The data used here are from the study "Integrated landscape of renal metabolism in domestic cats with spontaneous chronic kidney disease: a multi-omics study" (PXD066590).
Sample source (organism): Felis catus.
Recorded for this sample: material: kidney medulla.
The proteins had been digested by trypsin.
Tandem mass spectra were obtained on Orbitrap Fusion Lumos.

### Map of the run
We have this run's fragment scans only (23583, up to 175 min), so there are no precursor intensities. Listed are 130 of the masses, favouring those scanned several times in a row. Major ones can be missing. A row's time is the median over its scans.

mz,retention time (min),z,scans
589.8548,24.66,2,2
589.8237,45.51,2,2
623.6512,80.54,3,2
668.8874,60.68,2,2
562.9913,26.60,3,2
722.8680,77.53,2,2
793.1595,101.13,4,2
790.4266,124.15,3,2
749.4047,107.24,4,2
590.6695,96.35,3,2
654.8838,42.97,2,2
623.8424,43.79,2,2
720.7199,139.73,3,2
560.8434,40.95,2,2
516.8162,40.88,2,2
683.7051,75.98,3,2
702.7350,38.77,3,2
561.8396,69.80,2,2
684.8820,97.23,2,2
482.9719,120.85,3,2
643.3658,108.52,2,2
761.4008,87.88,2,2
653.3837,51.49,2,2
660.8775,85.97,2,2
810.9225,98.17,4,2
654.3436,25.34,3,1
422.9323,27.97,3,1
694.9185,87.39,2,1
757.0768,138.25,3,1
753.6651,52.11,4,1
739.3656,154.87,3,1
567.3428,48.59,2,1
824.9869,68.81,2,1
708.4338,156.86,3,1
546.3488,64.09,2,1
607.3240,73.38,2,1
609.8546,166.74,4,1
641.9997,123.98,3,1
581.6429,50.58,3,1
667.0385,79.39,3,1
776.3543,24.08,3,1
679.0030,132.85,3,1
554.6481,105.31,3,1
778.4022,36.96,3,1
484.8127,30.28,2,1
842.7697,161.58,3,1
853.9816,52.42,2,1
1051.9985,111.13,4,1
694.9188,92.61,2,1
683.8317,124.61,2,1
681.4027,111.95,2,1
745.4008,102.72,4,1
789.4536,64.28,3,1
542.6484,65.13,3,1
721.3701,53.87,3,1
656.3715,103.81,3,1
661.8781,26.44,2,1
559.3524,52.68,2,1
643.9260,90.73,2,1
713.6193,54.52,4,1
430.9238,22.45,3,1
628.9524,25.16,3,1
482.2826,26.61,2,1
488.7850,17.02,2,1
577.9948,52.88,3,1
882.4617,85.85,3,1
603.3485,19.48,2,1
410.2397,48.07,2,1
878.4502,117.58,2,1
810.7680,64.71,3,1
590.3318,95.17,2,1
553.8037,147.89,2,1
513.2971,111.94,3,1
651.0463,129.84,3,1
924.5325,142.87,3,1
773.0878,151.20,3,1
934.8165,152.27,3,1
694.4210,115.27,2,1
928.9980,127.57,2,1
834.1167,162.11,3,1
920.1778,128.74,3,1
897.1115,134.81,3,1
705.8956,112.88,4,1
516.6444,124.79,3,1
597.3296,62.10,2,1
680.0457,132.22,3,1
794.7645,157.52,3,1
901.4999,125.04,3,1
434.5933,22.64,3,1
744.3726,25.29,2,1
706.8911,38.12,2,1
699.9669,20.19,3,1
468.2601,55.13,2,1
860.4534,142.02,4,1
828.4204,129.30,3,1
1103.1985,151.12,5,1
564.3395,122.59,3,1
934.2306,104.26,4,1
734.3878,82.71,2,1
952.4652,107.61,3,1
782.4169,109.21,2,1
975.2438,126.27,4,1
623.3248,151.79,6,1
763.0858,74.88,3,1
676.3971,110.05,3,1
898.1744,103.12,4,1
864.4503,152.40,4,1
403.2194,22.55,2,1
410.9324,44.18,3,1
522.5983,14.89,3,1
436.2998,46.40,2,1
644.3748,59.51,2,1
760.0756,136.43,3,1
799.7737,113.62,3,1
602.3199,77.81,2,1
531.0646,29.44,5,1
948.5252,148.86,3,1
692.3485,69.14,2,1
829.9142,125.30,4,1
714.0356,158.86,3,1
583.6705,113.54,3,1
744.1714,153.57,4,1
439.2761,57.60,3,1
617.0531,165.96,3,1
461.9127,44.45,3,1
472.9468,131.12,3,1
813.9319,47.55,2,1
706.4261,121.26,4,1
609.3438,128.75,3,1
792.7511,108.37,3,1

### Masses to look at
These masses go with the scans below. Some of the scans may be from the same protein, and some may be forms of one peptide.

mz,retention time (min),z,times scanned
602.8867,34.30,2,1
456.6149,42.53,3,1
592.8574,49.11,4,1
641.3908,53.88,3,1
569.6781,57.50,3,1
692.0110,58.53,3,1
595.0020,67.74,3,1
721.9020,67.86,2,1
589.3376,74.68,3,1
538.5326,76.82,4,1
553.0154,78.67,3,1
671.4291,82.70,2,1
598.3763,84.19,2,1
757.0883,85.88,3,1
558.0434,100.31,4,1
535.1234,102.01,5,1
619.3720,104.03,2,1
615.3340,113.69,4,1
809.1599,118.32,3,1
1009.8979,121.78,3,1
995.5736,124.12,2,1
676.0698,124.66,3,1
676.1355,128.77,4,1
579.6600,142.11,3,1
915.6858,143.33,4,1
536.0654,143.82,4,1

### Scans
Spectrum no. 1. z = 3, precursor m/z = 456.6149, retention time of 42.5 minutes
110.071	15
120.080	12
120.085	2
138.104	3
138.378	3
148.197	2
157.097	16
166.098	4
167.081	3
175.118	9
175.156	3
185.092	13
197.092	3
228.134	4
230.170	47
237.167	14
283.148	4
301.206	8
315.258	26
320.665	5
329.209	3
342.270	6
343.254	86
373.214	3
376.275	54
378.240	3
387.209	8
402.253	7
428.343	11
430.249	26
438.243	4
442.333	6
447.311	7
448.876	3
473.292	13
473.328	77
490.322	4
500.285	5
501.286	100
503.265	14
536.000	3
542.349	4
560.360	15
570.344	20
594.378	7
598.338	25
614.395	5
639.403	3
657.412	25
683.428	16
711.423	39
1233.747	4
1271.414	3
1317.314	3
Peptide call: [+229.1629]-AEAPLPSPK[+229.1629], high, 99%
From: PDZ domain-containing protein (AHNAK, A0ABI8ARC1)
Peak labels: b3 (501.286), y2 (473.328), y1 (376.275), intact tag (230.170), b5 (711.423), b2 (430.249), b4 (598.338), y4 (657.412), a4 (570.344), int(PS-CO) (157.097), a5 (683.428), y3 (560.360), y2++ (237.167), int(PS) (185.092), a3 (473.292), b1 (301.206), a2 (402.253), y3-H2O (542.349), y4-H2O (639.403), y4++ (329.209), int(PS-H2O) (167.081)

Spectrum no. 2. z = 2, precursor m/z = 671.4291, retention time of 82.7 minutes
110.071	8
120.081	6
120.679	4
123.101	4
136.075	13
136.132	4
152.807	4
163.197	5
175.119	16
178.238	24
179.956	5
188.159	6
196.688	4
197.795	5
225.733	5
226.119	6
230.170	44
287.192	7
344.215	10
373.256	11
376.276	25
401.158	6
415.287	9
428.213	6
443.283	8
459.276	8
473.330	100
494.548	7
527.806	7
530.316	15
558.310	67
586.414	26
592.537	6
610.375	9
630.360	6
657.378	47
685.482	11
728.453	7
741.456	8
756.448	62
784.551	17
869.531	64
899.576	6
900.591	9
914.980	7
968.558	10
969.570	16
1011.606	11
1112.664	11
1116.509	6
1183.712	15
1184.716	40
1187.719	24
Peptide call: [+229.1629]-GGVDVVLPK[+229.1629], high, 99%
From: PDZ domain-containing protein (AHNAK, A0ABI8ARC1)
Peak labels: y2 (473.330), b4 (558.310), b7 (869.531), b6 (756.448), b5 (657.378), intact tag (230.170), y3 (586.414), y1 (376.276), y5 (784.551), y4 (685.482), b2 (344.215), a3 (415.287), b3 (443.283), b1 (287.192), a6 (728.453), y6 (899.576)
Probably co-isolated: [+229.1629]-TGAAPIIDVVR/2 at m/z 670.91, with y1 (175.119), y3 (373.256), b3 (459.276), b4 (530.316), b8 (968.558)

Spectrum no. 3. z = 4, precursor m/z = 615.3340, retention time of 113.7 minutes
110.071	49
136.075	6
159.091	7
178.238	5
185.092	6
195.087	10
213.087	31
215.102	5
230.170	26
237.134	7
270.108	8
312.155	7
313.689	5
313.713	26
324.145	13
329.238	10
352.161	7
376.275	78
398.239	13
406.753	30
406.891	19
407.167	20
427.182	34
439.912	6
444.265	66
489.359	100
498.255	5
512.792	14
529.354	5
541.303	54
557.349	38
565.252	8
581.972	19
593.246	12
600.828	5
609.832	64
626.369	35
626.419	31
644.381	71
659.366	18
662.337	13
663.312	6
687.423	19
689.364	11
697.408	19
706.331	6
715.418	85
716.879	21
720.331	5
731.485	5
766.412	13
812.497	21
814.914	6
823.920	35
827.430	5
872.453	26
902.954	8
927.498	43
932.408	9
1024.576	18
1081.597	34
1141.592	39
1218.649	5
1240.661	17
Peptide call: [+229.1629]-VDISAPDVDVHGPDWHLK[+229.1629], high, 99%
From: PDZ domain-containing protein (AHNAK, A0ABI8ARC1)
Peak labels: y2 (489.359), b5 (715.418), y1 (376.275), b4 (644.381), b2 (444.265), y8++ (609.832), y7++ (541.303), Imm-H (110.071), b7 (927.498), b9 (1141.592), b3 (557.349), b14++ (823.920), b4-H2O (626.369), y7 (1081.597), int(PDVD) (427.182), y3 (626.419), int(PD) (213.087), y4++ (406.753), y3++ (313.713), intact tag (230.170), y13++ (872.453), y4 (812.497), y10++ (716.879), int(HGPD) (407.167), a5 (687.423), y8+++ (406.891), b5-H2O (697.408), y13+++ (581.972), y9++ (659.366), y6 (1024.576), b10 (1240.661), y6++ (512.792), y4-NH3++ (398.239), int(WH) (324.145), b11++ (689.364), b1 (329.238), int(HG) (195.087), int(GPD) (270.108), Imm-W (159.091), int(VH) (237.134), int(PDV) (312.155), int(DVH) (352.161), b14-H2O++ (814.914), y9+++ (439.912), int(PD-CO) (185.092), int(PDVDVH) (663.312), y8 (1218.649), y8-H2O++ (600.828), int(DV) (215.102), a3 (529.354)

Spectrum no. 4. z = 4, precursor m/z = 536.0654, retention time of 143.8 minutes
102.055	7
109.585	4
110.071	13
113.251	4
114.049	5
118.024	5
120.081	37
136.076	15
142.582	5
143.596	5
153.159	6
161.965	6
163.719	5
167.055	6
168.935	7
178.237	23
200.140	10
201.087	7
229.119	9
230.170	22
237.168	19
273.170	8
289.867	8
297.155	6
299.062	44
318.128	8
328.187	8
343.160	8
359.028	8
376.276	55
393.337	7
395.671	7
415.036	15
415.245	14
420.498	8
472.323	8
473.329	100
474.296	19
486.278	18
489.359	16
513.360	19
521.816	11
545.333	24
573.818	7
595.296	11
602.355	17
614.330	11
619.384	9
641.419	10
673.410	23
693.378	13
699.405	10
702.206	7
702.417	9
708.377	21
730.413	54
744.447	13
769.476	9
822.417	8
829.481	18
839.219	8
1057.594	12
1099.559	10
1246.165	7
Peptide call: [+229.1629]-MIAGQVLDINLAAEPK[+229.1629], high, 99%
From: RRM domain-containing protein (HNRNPC, A0ABI7XH28)
Peak labels: y2 (473.329), y1 (376.276), b5 (730.413), b3 (545.333), y4 (673.410), intact tag (230.170), y2++ (237.168), b2 (474.296), b6 (829.481), b4 (602.355), y5 (744.447), b8 (1057.594), a5 (702.417), int(DIN) (343.160), int(VLD) (328.187), Imm-E (102.055)

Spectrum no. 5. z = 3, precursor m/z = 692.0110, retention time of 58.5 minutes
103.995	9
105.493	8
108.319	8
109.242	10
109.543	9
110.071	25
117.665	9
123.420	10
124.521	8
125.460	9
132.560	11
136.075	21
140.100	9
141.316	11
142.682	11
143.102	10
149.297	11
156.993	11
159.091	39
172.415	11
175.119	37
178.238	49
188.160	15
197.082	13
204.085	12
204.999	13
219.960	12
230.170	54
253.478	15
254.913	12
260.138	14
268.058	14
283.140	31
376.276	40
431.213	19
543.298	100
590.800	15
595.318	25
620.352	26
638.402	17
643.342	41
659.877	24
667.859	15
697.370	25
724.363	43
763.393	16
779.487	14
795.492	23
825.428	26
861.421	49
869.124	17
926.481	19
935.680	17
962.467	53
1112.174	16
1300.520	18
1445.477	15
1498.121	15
Peptide call: [+229.1629]-SPEPGQTWTHEVFSSR, high, 99%
From: PDZ domain-containing protein (AHNAK, A0ABI8ARC1)
Peak labels: b3 (543.298), intact tag (230.170), y8 (962.467), y7 (861.421), y6 (724.363), Imm-W (159.091), y1 (175.119), int(PGQ) (283.140), b6 (825.428), Imm-H (110.071), y5 (595.318), b5 (697.370), b7 (926.481), y7++ (431.213)

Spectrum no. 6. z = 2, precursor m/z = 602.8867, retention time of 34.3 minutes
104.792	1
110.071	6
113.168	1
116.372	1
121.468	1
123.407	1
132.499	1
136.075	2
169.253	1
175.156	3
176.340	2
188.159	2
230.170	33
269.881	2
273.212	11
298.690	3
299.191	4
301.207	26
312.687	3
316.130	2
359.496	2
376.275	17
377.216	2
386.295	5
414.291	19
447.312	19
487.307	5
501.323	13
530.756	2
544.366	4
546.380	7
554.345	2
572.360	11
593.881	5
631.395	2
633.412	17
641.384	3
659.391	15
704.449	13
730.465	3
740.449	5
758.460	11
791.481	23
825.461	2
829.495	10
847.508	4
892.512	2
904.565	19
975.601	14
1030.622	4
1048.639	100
Peptide call: [+229.1629]-ALGTSIGK[+229.1629], fairly high, 95%
From: Pre-mRNA-splicing factor Syf1/CRNKL1-like C-terminal HAT-repeats domain-containing protein (CRNKL1, A0ABI7VXG2)
Peak labels: intact tag (230.170), b1 (301.207), y6 (791.481), y7 (904.565), b2 (414.291), y1 (376.275), y4 (633.412), b5 (659.391), a1 (273.212), b4 (572.360), b7 (829.495), y3 (546.380), a2 (386.295), parent-H2O++ (593.881), a4 (544.366), b5-H2O (641.384), b4-H2O (554.345), a5 (631.395)

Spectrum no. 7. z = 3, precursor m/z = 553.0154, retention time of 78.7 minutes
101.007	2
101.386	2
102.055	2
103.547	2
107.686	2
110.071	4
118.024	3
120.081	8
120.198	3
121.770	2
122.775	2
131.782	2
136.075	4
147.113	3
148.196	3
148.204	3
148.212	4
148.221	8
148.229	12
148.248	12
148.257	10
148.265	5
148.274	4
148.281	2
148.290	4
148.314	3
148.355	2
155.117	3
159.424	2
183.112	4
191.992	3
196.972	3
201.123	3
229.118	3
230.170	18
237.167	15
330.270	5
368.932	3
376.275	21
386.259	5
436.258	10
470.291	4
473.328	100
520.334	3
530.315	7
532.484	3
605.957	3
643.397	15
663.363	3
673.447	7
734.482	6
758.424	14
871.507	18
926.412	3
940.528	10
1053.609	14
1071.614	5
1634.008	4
Peptide call: IK[+229.1629]GDLDISIPK[+229.1629], high, 98%
From: PDZ domain-containing protein (AHNAK, A0ABI8ARC1)
Peak labels: y2 (473.328), y1 (376.275), intact tag (230.170), b6 (871.507), y2++ (237.167), b4 (643.397), b8-H2O (1053.609), b6++ (436.258), y4 (673.447), int(K[+229.1629]GD) (530.315), b8 (1071.614), int(IS-H2O) (183.112), int(DL) (229.118), int(IS) (201.123)

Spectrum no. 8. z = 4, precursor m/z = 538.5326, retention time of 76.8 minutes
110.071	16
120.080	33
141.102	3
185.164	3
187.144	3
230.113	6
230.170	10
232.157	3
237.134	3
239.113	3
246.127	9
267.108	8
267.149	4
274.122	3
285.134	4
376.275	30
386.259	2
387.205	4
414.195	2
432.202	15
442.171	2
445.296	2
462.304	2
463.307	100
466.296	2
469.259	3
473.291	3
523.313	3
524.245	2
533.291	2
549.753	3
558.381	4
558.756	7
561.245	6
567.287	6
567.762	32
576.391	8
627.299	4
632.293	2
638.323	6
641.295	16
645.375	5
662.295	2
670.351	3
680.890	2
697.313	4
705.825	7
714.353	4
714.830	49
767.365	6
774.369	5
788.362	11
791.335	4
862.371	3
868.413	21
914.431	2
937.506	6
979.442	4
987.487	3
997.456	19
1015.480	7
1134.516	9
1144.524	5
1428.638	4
Peptide call: FFHETEAPRPTDFLSK[+229.1629], high, 99%
From: NADH dehydrogenase [ubiquinone] 1 alpha subcomplex subunit 6 (NDUFA6, A0ABI7ZHZ0)
Peak labels: y2 (463.307), b12++ (714.830), Imm-F (120.080), y1 (376.275), Imm-H (110.071), b3 (432.202), b13++ (788.362), intact tag (230.170), y3 (576.391), int(HE) (267.108), b12-H2O++ (705.825), int(PRPTD) (567.287), b4 (561.245), y9++ (645.375), y3-H2O (558.381), int(PRPTDF) (714.353), int(FH) (285.134), a2 (267.149), b6 (791.335), y2++ (232.157), int(HE-CO) (239.113), b9-NH3++ (549.753), b7 (862.371), y2-H2O (445.296), y10++ (680.890), b5 (662.295), b3-H2O (414.195)

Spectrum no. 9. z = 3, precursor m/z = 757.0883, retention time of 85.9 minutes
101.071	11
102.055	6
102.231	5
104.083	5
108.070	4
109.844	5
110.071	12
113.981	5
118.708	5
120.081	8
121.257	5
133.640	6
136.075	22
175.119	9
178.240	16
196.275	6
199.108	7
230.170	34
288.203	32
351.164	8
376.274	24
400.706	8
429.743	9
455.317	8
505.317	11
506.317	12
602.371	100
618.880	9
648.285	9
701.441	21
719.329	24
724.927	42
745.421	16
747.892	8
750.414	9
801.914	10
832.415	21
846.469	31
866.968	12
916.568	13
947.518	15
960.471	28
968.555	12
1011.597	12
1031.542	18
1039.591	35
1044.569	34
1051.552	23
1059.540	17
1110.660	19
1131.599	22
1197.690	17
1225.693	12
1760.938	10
Peptide call: TVIRLPSGSGAVSPTTGSVVDIR, fairly high, 90%
From: PDZ domain-containing protein (AHNAK, A0ABI8ARC1)
Peak labels: b11 (1039.591), y10 (1044.569), y2 (288.203), y8 (846.469), y11 (1131.599), a13 (1197.690), y7 (745.421), y9 (947.518), b10 (968.555), a11 (1011.597), b13 (1225.693), y1 (175.119)

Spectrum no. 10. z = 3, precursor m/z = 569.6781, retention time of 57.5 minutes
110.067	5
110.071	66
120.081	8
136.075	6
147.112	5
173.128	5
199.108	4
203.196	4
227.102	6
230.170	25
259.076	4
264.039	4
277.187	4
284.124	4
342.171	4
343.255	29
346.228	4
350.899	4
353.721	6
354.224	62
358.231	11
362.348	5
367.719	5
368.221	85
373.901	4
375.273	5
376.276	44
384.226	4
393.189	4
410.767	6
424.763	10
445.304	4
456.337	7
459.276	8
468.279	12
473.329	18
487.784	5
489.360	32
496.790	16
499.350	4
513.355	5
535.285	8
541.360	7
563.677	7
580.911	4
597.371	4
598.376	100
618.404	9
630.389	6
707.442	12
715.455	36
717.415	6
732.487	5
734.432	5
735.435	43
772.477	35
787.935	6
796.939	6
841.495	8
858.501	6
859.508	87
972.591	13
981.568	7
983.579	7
Peptide call: [+229.1629]-LPTGHISGPEIK[+229.1629], high, 99%
From: PDZ domain-containing protein (AHNAK, A0ABI8ARC1)
Peak labels: b4 (598.376), y6 (859.508), b5++ (368.221), Imm-H (110.071), y1 (376.276), b5 (735.435), y4 (715.455), y5 (772.477), y2 (489.360), b1 (343.255), intact tag (230.170), b8++ (496.790), y7 (972.591), a5 (707.442), b7++ (468.279), y4++ (358.231), b6++ (424.763), y3 (618.404), b7-H2O++ (459.276), y6-H2O (841.495), parent-H2O+++ (563.677), b3 (541.360), int(PE) (227.102), b8-H2O++ (487.784), a3 (513.355), int(GPE) (284.124), int(PTGH) (393.189), int(PT) (199.108)

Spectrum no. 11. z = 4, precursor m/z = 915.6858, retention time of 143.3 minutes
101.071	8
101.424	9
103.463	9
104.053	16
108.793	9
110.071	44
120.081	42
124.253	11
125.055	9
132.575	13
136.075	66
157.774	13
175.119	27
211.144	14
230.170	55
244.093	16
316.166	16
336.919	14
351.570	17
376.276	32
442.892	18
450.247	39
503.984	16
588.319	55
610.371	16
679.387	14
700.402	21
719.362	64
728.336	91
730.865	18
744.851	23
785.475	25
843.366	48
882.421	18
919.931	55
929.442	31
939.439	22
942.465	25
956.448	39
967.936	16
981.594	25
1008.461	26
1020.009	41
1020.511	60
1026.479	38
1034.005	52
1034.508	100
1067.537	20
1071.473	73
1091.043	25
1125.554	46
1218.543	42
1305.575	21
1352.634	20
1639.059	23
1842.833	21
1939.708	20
Peptide call: [+229.1629]-SAAEMYGSVPEHPSPSPLLSSSFDLDYDFQR with an M+1 precursor, high, 99%
From: RRM domain-containing protein (HNRNPC, A0ABI7XH28)
Peak labels: b18++ isotope (1034.508), y5 (728.336), y8 (1071.473), Imm-Y (136.075), b5 (719.362), b4 (588.319), intact tag (230.170), b16-H2O++ (919.931), b18++ (1034.005), y6 (843.366), b9 (1125.554), Imm-H (110.071), Imm-F (120.081), y9 (1218.543), y7 (956.448), y3 (450.247), b8 (1026.479), y1 (175.119), b8-H2O (1008.461), b12++ (744.851), b7 (939.439), y10 (1305.575), b6 (882.421), Imm-M (104.053), int(PL) (211.144), Imm-Q (101.071)

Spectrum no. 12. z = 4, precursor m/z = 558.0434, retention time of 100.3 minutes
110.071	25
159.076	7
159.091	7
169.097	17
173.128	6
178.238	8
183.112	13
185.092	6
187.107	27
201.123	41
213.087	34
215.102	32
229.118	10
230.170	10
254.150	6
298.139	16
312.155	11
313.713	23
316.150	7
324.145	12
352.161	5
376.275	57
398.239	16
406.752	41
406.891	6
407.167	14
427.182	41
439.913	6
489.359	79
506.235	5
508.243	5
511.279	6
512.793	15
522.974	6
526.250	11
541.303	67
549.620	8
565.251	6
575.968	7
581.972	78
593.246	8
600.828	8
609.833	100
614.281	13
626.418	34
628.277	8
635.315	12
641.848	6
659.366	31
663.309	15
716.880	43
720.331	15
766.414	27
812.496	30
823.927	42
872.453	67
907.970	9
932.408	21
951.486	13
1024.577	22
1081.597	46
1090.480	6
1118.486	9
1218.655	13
Against scan 3, this peptide measures about 229.16 Da lighter. Recurring here: scan 3's y8, y8++, y8+++, y9++, y9+++, y10++, y13++ and y13+++. Shifted by that mass: scan 3's b2 to 215.102.
Peptide call: VDISAPDVDVHGPDWHLK[+229.1629], high, 99%
From: PDZ domain-containing protein (AHNAK, A0ABI8ARC1)
Peak labels: y8++ (609.833), y2 (489.359), y13+++ (581.972), y7++ (541.303), y13++ (872.453), y1 (376.275), y7 (1081.597), y10++ (716.880), y12++ (823.927), int(PDVD) (427.182), int(IS) (201.123), y4++ (406.752), y3 (626.418), int(PD) (213.087), b2 (215.102), y9++ (659.366), y4 (812.496), y11++ (766.414), a2 (187.107), Imm-H (110.071), y3++ (313.713), y6 (1024.577), int(AP) (169.097), int(DIS-H2O) (298.139), y4-NH3++ (398.239), int(PDVDVH) (663.309), y6++ (512.793), int(HGPD) (407.167), y8 (1218.655), int(IS-H2O) (183.112), y15++ (951.486), int(WH) (324.145), int(PDVDV) (526.250), int(PDV) (312.155), int(DI) (229.118), intact tag (230.170), y14++ (907.970), y12+++ (549.620), y8-H2O++ (600.828), Imm-W (159.091), int(SA) (159.076), int(DIS) (316.150), int(PD-CO) (185.092), y9+++ (439.913), y11+++ (511.279), y8+++ (406.891), int(IS-CO) (173.128), int(DVH) (352.161)

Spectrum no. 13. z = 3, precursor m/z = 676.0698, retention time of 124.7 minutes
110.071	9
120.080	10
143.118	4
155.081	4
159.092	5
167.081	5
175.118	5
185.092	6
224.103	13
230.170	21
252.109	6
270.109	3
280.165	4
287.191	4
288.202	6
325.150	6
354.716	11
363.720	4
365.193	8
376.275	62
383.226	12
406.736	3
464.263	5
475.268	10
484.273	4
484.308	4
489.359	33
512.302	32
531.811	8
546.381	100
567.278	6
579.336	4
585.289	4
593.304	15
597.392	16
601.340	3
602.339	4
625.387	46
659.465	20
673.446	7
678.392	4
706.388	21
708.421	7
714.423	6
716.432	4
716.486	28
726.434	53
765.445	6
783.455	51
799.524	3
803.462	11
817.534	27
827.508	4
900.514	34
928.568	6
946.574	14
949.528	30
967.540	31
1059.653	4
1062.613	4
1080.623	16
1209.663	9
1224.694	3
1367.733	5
Peptide call: [+229.1629]-GPQITGPSLETGLGLK[+229.1629], high, 99%
From: PDZ domain-containing protein (AHNAK, A0ABI8ARC1)
Peak labels: y3 (546.381), y1 (376.275), b5 (726.434), b6 (783.455), b4 (625.387), y2 (489.359), b3 (512.302), b8 (967.540), b8-H2O (949.528), y5 (716.486), y6 (817.534), intact tag (230.170), y4 (659.465), b9 (1080.623), a4 (597.392), y7 (946.574), b10 (1209.663), b5-H2O (708.421), y7-H2O (928.568), int(PS) (185.092), b6-H2O (765.445), b12 (1367.733), int(PS-H2O) (167.081), b1 (287.191), y8 (1059.653), int(GP) (155.081), int(PSLETG) (585.289), a3 (484.308), b9-H2O (1062.613), y6-H2O (799.524)

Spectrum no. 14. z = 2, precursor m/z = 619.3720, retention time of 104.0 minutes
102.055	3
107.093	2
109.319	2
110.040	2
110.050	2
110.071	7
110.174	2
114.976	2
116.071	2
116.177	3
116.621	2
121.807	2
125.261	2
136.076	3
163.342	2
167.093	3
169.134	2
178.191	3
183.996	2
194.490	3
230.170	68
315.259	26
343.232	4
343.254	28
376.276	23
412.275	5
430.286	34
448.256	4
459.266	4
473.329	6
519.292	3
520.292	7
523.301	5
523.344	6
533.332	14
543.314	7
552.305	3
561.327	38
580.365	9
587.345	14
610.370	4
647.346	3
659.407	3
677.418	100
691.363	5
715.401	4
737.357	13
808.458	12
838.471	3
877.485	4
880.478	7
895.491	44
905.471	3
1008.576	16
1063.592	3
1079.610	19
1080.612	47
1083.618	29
Peptide call: [+229.1629]-ISMPGFK[+229.1629], high, 99%
From: PDZ domain-containing protein (AHNAK, A0ABI8ARC1)
Peak labels: y4 (677.418), intact tag (230.170), y6 (895.491), b3 (561.327), b2 (430.286), b1 (343.254), a1 (315.259), y1 (376.276), a3 (533.332), y5 (808.458), y3 (580.365), b3-H2O (543.314), y2 (523.344), b2-H2O (412.275), b5 (715.401), parent-H2O++ (610.370), y6-H2O (877.485), y4-H2O (659.407)

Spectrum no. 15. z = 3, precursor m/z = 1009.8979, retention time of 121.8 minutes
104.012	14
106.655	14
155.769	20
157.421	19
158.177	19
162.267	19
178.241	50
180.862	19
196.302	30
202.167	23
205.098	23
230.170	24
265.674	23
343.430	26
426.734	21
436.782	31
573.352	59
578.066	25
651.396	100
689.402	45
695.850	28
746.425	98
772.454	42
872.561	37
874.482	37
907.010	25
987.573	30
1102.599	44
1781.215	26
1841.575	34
Peptide call: [+229.1629]-LK[+229.1629]GDVSSVGLEGPDIDLQGPESK[+229.1629], fairly high, 90%
From: PDZ domain-containing protein (AHNAK, A0ABI8ARC1)
Peak labels: b9++ (651.396), y5 (746.425), b7++ (573.352), y4 (689.402), y8 (1102.599), b11++ (772.454), b4 (872.561), y6 (874.482), b4++ (436.782), y7 (987.573), b14++ (907.010), intact tag (230.170)

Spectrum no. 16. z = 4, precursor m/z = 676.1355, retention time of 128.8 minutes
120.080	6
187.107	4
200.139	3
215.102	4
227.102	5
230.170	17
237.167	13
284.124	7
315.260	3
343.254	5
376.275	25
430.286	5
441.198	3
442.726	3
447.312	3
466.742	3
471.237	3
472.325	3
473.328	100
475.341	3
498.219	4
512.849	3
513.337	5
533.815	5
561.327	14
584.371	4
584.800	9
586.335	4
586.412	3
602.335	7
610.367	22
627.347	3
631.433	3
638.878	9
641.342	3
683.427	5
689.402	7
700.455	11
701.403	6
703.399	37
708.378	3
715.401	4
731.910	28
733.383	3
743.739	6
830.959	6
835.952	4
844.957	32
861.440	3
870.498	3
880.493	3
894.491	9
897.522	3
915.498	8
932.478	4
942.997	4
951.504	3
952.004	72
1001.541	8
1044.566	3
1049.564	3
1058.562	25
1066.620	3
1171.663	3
Relative to scan 14, this peptide measures about 1463.78 Da heavier. The peaks in common include that scan's b1, b2, b3, b5 and y1.
Peptide call: [+229.1629]-ISMPGFK[+229.1629]GEGPEVDVNLPK[+229.1629], high, 99%
From: PDZ domain-containing protein (AHNAK, A0ABI8ARC1)
Peak labels: y2 (473.328), b14++ (952.004), b9++ (703.399), b12++ (844.957), b10++ (731.910), b16++ (1058.562), y1 (376.275), b7++ (610.367), intact tag (230.170), b3 (561.327), y2++ (237.167), y4 (700.455), b8++ (638.878), b13++ (894.491), b15++ (1001.541), int(EGP) (284.124), Imm-F (120.080), b2 (430.286), int(PE) (227.102), b1 (343.254), y4-NH3 (683.427), b5 (715.401), int(VD) (215.102), int(VD-CO) (187.107), b14-H2O++ (942.997), b12-H2O++ (835.952), y3 (586.412), a1 (315.260), int(PEVD) (441.198), b16-H2O++ (1049.564), y6-NH3 (897.522)

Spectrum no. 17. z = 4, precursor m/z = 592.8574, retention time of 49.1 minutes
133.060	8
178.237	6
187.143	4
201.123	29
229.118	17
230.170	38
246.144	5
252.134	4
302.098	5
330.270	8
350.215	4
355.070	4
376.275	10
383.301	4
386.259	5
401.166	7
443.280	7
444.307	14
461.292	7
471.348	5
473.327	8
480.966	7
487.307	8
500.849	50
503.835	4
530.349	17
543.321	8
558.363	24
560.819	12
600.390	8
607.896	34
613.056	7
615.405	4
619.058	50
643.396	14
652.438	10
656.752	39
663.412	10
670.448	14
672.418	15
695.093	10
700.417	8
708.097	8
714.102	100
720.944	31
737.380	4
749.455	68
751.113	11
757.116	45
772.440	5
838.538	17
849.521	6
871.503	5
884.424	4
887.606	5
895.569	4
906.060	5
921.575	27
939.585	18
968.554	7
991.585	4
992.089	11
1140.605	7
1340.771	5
Peptide call: VEGDLK[+229.1629]GPEVDIK[+229.1629]GPK[+229.1629], high, 99%
From: PDZ domain-containing protein (AHNAK, A0ABI8ARC1)
Peak labels: y14+++ (714.102), y10++ (749.455), y5++ (500.849), y11+++ (619.058), y15+++ (757.116), y12+++ (656.752), intact tag (230.170), y7++ (607.896), y9++ (720.944), a2 (201.123), y6++ (558.363), y3 (530.349), b2 (229.118), y8++ (672.418), int(GDLK[+229.1629]) (643.396), y4++ (444.307), y1 (376.275), y13+++ (695.093), y8-H2O++ (663.412), y2 (473.327), y9+++ (480.966), b4 (401.166), int(EGD) (302.098), y4 (887.606), int(LK[+229.1629]) (471.348), b6 (871.503)

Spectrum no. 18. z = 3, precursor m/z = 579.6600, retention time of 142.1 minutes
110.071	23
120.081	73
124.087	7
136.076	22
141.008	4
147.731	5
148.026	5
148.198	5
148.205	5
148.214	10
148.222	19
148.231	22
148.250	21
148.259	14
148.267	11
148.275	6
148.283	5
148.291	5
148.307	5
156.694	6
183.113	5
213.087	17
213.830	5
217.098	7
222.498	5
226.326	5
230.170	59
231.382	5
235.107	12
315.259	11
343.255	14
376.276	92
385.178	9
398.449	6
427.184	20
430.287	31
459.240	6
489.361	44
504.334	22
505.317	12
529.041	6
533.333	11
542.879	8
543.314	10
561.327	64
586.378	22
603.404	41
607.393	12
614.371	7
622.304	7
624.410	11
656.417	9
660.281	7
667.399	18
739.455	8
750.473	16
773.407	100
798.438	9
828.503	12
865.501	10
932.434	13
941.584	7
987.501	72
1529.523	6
Peptide call: [+229.1629]-ISMPDVDFNLK[+229.1629], high, 99%
From: PDZ domain-containing protein (AHNAK, A0ABI8ARC1)
Peak labels: b5 (773.407), y1 (376.276), Imm-F (120.081), b7 (987.501), b3 (561.327), intact tag (230.170), y2 (489.361), y3 (603.404), b2 (430.287), y3-NH3 (586.378), int(PDVD) (427.184), int(PD) (213.087), y4 (750.473), b1 (343.255), a3 (533.333), a1 (315.259), y5 (865.501), b3-H2O (543.314)
Probably co-isolated: [+229.1629]-LALETALMYGAK[+229.1629]/3 at m/z 580.34, with y3 (504.334), b4 (656.417), y4 (667.399), y5 (798.438), b6 (828.503), b7 (941.584)

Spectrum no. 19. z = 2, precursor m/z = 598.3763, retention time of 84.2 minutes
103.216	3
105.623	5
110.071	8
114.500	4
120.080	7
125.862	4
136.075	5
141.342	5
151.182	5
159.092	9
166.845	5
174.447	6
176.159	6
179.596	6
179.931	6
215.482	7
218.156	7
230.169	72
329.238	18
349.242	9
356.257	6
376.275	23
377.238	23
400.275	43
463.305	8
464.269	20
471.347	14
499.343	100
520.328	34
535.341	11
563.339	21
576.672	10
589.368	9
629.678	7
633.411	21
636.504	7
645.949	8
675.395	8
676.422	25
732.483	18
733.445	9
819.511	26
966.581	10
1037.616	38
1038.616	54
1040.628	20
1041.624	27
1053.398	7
Peptide call: [+229.1629]-FSVLGSK[+229.1629], high, 99%
From: PDZ domain-containing protein (AHNAK, A0ABI8ARC1)
Peak labels: intact tag (230.169), y3 (520.328), y6 (819.511), b4 (676.422), b1 (377.238), y1 (376.275), b3 (563.339), y4 (633.411), b2 (464.269), y5 (732.483), a3 (535.341), b5 (733.445), parent-H2O++ (589.368), a1 (349.242), y2 (463.305), Imm-F (120.080)

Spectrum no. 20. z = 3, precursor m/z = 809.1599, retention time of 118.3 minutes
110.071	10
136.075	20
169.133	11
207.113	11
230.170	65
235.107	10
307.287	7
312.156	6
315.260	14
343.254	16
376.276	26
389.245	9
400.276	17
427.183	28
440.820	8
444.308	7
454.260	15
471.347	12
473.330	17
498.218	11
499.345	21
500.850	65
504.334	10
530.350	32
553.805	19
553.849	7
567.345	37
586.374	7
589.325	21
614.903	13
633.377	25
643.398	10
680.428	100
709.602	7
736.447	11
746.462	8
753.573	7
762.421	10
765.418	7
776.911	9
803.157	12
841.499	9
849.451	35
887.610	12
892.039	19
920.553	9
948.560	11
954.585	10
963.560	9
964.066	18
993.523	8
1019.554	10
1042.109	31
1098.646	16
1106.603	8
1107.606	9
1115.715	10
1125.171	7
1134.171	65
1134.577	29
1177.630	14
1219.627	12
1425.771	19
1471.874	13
Peptide call: [+229.1629]-IGVSGPTLGGELDLK[+229.1629]GPK[+229.1629], high, 99%
From: PDZ domain-containing protein (AHNAK, A0ABI8ARC1)
Peak labels: intact tag (230.170), y5++ (500.850), y3 (530.350), y17++ (1042.109), y1 (376.276), b3 (499.345), y13++ (892.039), b13 (1425.771), y15++ (964.066), b2 (400.276), y2 (473.330), b1 (343.254), a1 (315.260), y10 (1471.874), y7++ (614.903), parent-H2O+++ (803.157), a3 (471.347), y4 (887.610), y10++ (736.447), b15++ (948.560), b5 (643.398), y6 (1115.715), b8 (954.585), b7 (841.499), y14++ (920.553), b4 (586.374), y4++ (444.308)

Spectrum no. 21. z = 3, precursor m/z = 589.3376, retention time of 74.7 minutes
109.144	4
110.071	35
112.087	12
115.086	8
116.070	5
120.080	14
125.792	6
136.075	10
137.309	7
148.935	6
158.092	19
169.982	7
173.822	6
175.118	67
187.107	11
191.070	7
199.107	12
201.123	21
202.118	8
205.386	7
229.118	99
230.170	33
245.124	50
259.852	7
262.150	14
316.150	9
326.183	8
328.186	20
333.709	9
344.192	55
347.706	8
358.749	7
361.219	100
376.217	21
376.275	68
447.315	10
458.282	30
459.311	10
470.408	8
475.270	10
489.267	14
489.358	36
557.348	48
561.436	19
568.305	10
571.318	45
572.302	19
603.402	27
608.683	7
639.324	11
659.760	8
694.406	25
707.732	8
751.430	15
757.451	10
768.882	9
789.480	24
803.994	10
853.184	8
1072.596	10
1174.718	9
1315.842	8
Peptide call: [+229.1629]-VEVHGPEWNLK[+229.1629], high, 99%
From: PDZ domain-containing protein (AHNAK, A0ABI8ARC1)
Peak labels: y1 (376.275), b3 (557.348), y2 (489.358), Imm-H (110.071), intact tag (230.170), b2 (458.282), y3 (603.402), b4 (694.406), y4 (789.480), b5++ (376.217), b5 (751.430), b7++ (489.267), b9++ (639.324), y7 (1072.596), b4++ (347.706)

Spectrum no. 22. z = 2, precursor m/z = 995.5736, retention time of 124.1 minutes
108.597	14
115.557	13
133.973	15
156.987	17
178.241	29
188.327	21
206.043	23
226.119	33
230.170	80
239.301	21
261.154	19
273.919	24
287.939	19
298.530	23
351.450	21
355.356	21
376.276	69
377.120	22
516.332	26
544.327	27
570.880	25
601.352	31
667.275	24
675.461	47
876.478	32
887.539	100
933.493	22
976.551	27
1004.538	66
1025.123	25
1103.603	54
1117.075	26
Peptide call: [+229.1629]-GSGIGFQGAVPDISVK[+229.1629], high, 99%
From: PDZ domain-containing protein (AHNAK, A0ABI8ARC1)
Peak labels: y6 (887.539), intact tag (230.170), y1 (376.276), b9 (1004.538), b10 (1103.603), y4 (675.461), b7 (876.478), b5 (601.352), b4 (544.327), a4 (516.332), b8 (933.493)

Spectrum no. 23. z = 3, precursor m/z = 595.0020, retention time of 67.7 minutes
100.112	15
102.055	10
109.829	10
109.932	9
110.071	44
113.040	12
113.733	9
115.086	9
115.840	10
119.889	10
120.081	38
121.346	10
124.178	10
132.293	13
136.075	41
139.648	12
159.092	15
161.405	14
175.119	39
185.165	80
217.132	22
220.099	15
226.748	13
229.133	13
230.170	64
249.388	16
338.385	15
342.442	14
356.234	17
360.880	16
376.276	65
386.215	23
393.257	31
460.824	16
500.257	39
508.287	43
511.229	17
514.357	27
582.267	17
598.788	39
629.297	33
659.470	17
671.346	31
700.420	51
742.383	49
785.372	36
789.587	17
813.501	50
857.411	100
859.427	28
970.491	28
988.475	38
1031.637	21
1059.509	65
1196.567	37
Peptide call: K[+229.1629]GVEGLIDIENPNR, fairly high, 95%
From: Casein kinase substrate phosphoprotein PP28 domain-containing protein (PDAP1, A0ABI7WC42)
Peak labels: y7 (857.411), intact tag (230.170), b5 (700.420), b6 (813.501), y6 (742.383), y4 (500.257), y1 (175.119), y5 (629.297), y8 (970.491), b3 (514.357), y3 (386.215), Imm-E (102.055)

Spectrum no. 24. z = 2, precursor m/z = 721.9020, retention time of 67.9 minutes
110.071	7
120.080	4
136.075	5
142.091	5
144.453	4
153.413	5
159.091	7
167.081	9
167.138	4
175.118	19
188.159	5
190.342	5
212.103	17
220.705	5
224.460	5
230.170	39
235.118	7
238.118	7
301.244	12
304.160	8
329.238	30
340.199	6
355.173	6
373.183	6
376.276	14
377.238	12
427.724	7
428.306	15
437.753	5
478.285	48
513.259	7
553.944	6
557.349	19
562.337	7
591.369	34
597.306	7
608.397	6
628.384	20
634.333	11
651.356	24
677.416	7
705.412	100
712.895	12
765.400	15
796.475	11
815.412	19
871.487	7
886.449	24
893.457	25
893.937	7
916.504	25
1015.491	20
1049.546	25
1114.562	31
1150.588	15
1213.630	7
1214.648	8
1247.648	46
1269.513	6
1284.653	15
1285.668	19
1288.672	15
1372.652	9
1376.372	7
Peptide call: [+229.1629]-VVEAPAWAGSAR, fairly high, 85%; alternatively [+229.1629]-VVYSDLHPQR, very low, 10%
Peak labels, assuming the first: intact tag (230.170), y11 (1114.562), b1 (329.238), y9 (886.449), b4 (628.384), y10 (1015.491), y1 (175.118), b3 (557.349), y8 (815.412), b2 (428.306), parent-H2O++ (712.895), a1 (301.244), b6 (796.475), Imm-W (159.091), int(PAW) (355.173), y4-NH3 (373.183)

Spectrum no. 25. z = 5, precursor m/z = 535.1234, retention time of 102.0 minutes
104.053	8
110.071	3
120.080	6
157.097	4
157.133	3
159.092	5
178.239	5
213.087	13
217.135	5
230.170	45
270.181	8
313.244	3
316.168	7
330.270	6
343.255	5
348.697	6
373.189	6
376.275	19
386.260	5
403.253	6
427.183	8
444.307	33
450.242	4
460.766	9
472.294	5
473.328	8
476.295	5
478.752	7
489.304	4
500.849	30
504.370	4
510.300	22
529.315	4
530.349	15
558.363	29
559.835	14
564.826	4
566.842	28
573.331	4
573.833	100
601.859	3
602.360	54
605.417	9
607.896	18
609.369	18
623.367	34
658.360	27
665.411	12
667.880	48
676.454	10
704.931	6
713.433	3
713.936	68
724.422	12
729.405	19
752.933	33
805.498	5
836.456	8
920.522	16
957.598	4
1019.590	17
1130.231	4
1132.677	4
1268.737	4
Peptide call: [+229.1629]-IEGEMK[+229.1629]VPDVDIK[+229.1629]GPK[+229.1629], high, 99%
From: PDZ domain-containing protein (AHNAK, A0ABI8ARC1)
Peak labels: b6++ (573.833), y9++ (713.936), intact tag (230.170), b7++ (623.367), y4++ (444.307), y5++ (500.849), y6++ (558.363), b4 (658.360), b9++ (729.405), y1 (376.275), y7++ (607.896), y3 (530.349), int(PD) (213.087), y8++ (665.411), y2 (473.328), b11++ (836.456), Imm-M (104.053), int(PDVD) (427.183), y9-H2O++ (704.931), b2 (472.294), y9+++ (476.295), b1 (343.255), int(MK[+229.1629]) (489.304), b6-H2O++ (564.826), b3 (529.315)

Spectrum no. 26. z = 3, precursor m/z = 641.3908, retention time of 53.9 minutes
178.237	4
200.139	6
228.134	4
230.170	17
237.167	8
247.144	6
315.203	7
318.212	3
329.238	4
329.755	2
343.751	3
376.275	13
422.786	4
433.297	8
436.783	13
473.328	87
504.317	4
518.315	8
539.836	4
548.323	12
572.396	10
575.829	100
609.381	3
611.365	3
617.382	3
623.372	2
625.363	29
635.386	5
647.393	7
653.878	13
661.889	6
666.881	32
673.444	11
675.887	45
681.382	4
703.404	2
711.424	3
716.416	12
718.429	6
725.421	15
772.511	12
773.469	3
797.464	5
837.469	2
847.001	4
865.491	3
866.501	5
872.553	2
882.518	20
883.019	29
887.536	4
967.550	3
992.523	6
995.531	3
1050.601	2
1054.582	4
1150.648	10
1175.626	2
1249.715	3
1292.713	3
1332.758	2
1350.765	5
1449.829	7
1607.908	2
Peptide call: [+229.1629]-VK[+229.1629]GEYDVTVPK[+229.1629], high, 99%
From: PDZ domain-containing protein (AHNAK, A0ABI8ARC1)
Peak labels: b6++ (575.829), y2 (473.328), b8++ (675.887), b8-H2O++ (666.881), b7++ (625.363), intact tag (230.170), b9++ (725.421), y1 (376.275), b4++ (436.783), b9-H2O++ (716.416), y5 (772.511), y4 (673.444), b6 (1150.648), y3 (572.396), y2++ (237.167), b5++ (518.315), b9 (1449.829), b8 (1350.765), parent-H2O+++ (635.386), y10++ (797.464), y6 (887.536), b1 (329.238), b7 (1249.715), b2++ (343.751), y7 (1050.601), b4 (872.553), b8-H2O (1332.758)

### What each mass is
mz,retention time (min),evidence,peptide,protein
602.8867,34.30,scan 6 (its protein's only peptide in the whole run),[+229.1629]-ALGTSIGK[+229.1629],CRNKL1 (rests on one peptide)
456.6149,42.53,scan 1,[+229.1629]-AEAPLPSPK[+229.1629],AHNAK
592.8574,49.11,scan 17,VEGDLK[+229.1629]GPEVDIK[+229.1629]GPK[+229.1629],AHNAK
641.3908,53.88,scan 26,[+229.1629]-VK[+229.1629]GEYDVTVPK[+229.1629],AHNAK
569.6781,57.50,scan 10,[+229.1629]-LPTGHISGPEIK[+229.1629],AHNAK
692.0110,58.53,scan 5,[+229.1629]-SPEPGQTWTHEVFSSR,AHNAK
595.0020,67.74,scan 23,K[+229.1629]GVEGLIDIENPNR,PDAP1
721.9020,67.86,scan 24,[+229.1629]-VVEAPAWAGSAR,-
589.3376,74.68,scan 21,[+229.1629]-VEVHGPEWNLK[+229.1629],AHNAK
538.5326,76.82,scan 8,FFHETEAPRPTDFLSK[+229.1629],NDUFA6
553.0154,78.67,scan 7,IK[+229.1629]GDLDISIPK[+229.1629],AHNAK
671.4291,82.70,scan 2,[+229.1629]-GGVDVVLPK[+229.1629],AHNAK
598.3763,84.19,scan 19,[+229.1629]-FSVLGSK[+229.1629],AHNAK
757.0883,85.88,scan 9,TVIRLPSGSGAVSPTTGSVVDIR,AHNAK
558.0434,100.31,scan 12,VDISAPDVDVHGPDWHLK[+229.1629],AHNAK
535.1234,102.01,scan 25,[+229.1629]-IEGEMK[+229.1629]VPDVDIK[+229.1629]GPK[+229.1629],AHNAK
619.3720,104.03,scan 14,[+229.1629]-ISMPGFK[+229.1629],AHNAK
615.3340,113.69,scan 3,[+229.1629]-VDISAPDVDVHGPDWHLK[+229.1629],AHNAK
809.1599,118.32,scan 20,[+229.1629]-IGVSGPTLGGELDLK[+229.1629]GPK[+229.1629],AHNAK
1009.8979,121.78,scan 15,[+229.1629]-LK[+229.1629]GDVSSVGLEGPDIDLQGPESK[+229.1629],AHNAK
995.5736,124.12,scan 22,[+229.1629]-GSGIGFQGAVPDISVK[+229.1629],AHNAK
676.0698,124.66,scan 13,[+229.1629]-GPQITGPSLETGLGLK[+229.1629],AHNAK
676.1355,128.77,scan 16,[+229.1629]-ISMPGFK[+229.1629]GEGPEVDVNLPK[+229.1629],AHNAK
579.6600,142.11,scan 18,[+229.1629]-ISMPDVDFNLK[+229.1629],AHNAK
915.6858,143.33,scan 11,[+229.1629]-SAAEMYGSVPEHPSPSPLLSSSFDLDYDFQR with an M+1 precursor,HNRNPC
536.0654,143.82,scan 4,[+229.1629]-MIAGQVLDINLAAEPK[+229.1629],HNRNPC

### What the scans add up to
- Scans 1, 2, 3, 5, 7, 9, 10, 12, 13, 14, 15, 16, 17, 18, 19, 20, 21, 22, 25 and 26: 19 peptides of PDZ domain-containing protein (AHNAK, A0ABI8ARC1). These scans cover residues 94-109, 205-227, 378-393, 445-451, 588-596, 620-630, 830-840, 1090-1105, 1362-1379, 1388-1406, 2176-2186, 2591-2606, 4520-4530, 4789-4806, 4964-4972, 5067-5089, 5383-5394 and 5399-5414 of its 5751 residues.
- Scans 4 and 11: 2 peptides of RRM domain-containing protein (HNRNPC, A0ABI7XH28). These scans cover residues 74-89 and 100-130 of its 306 residues.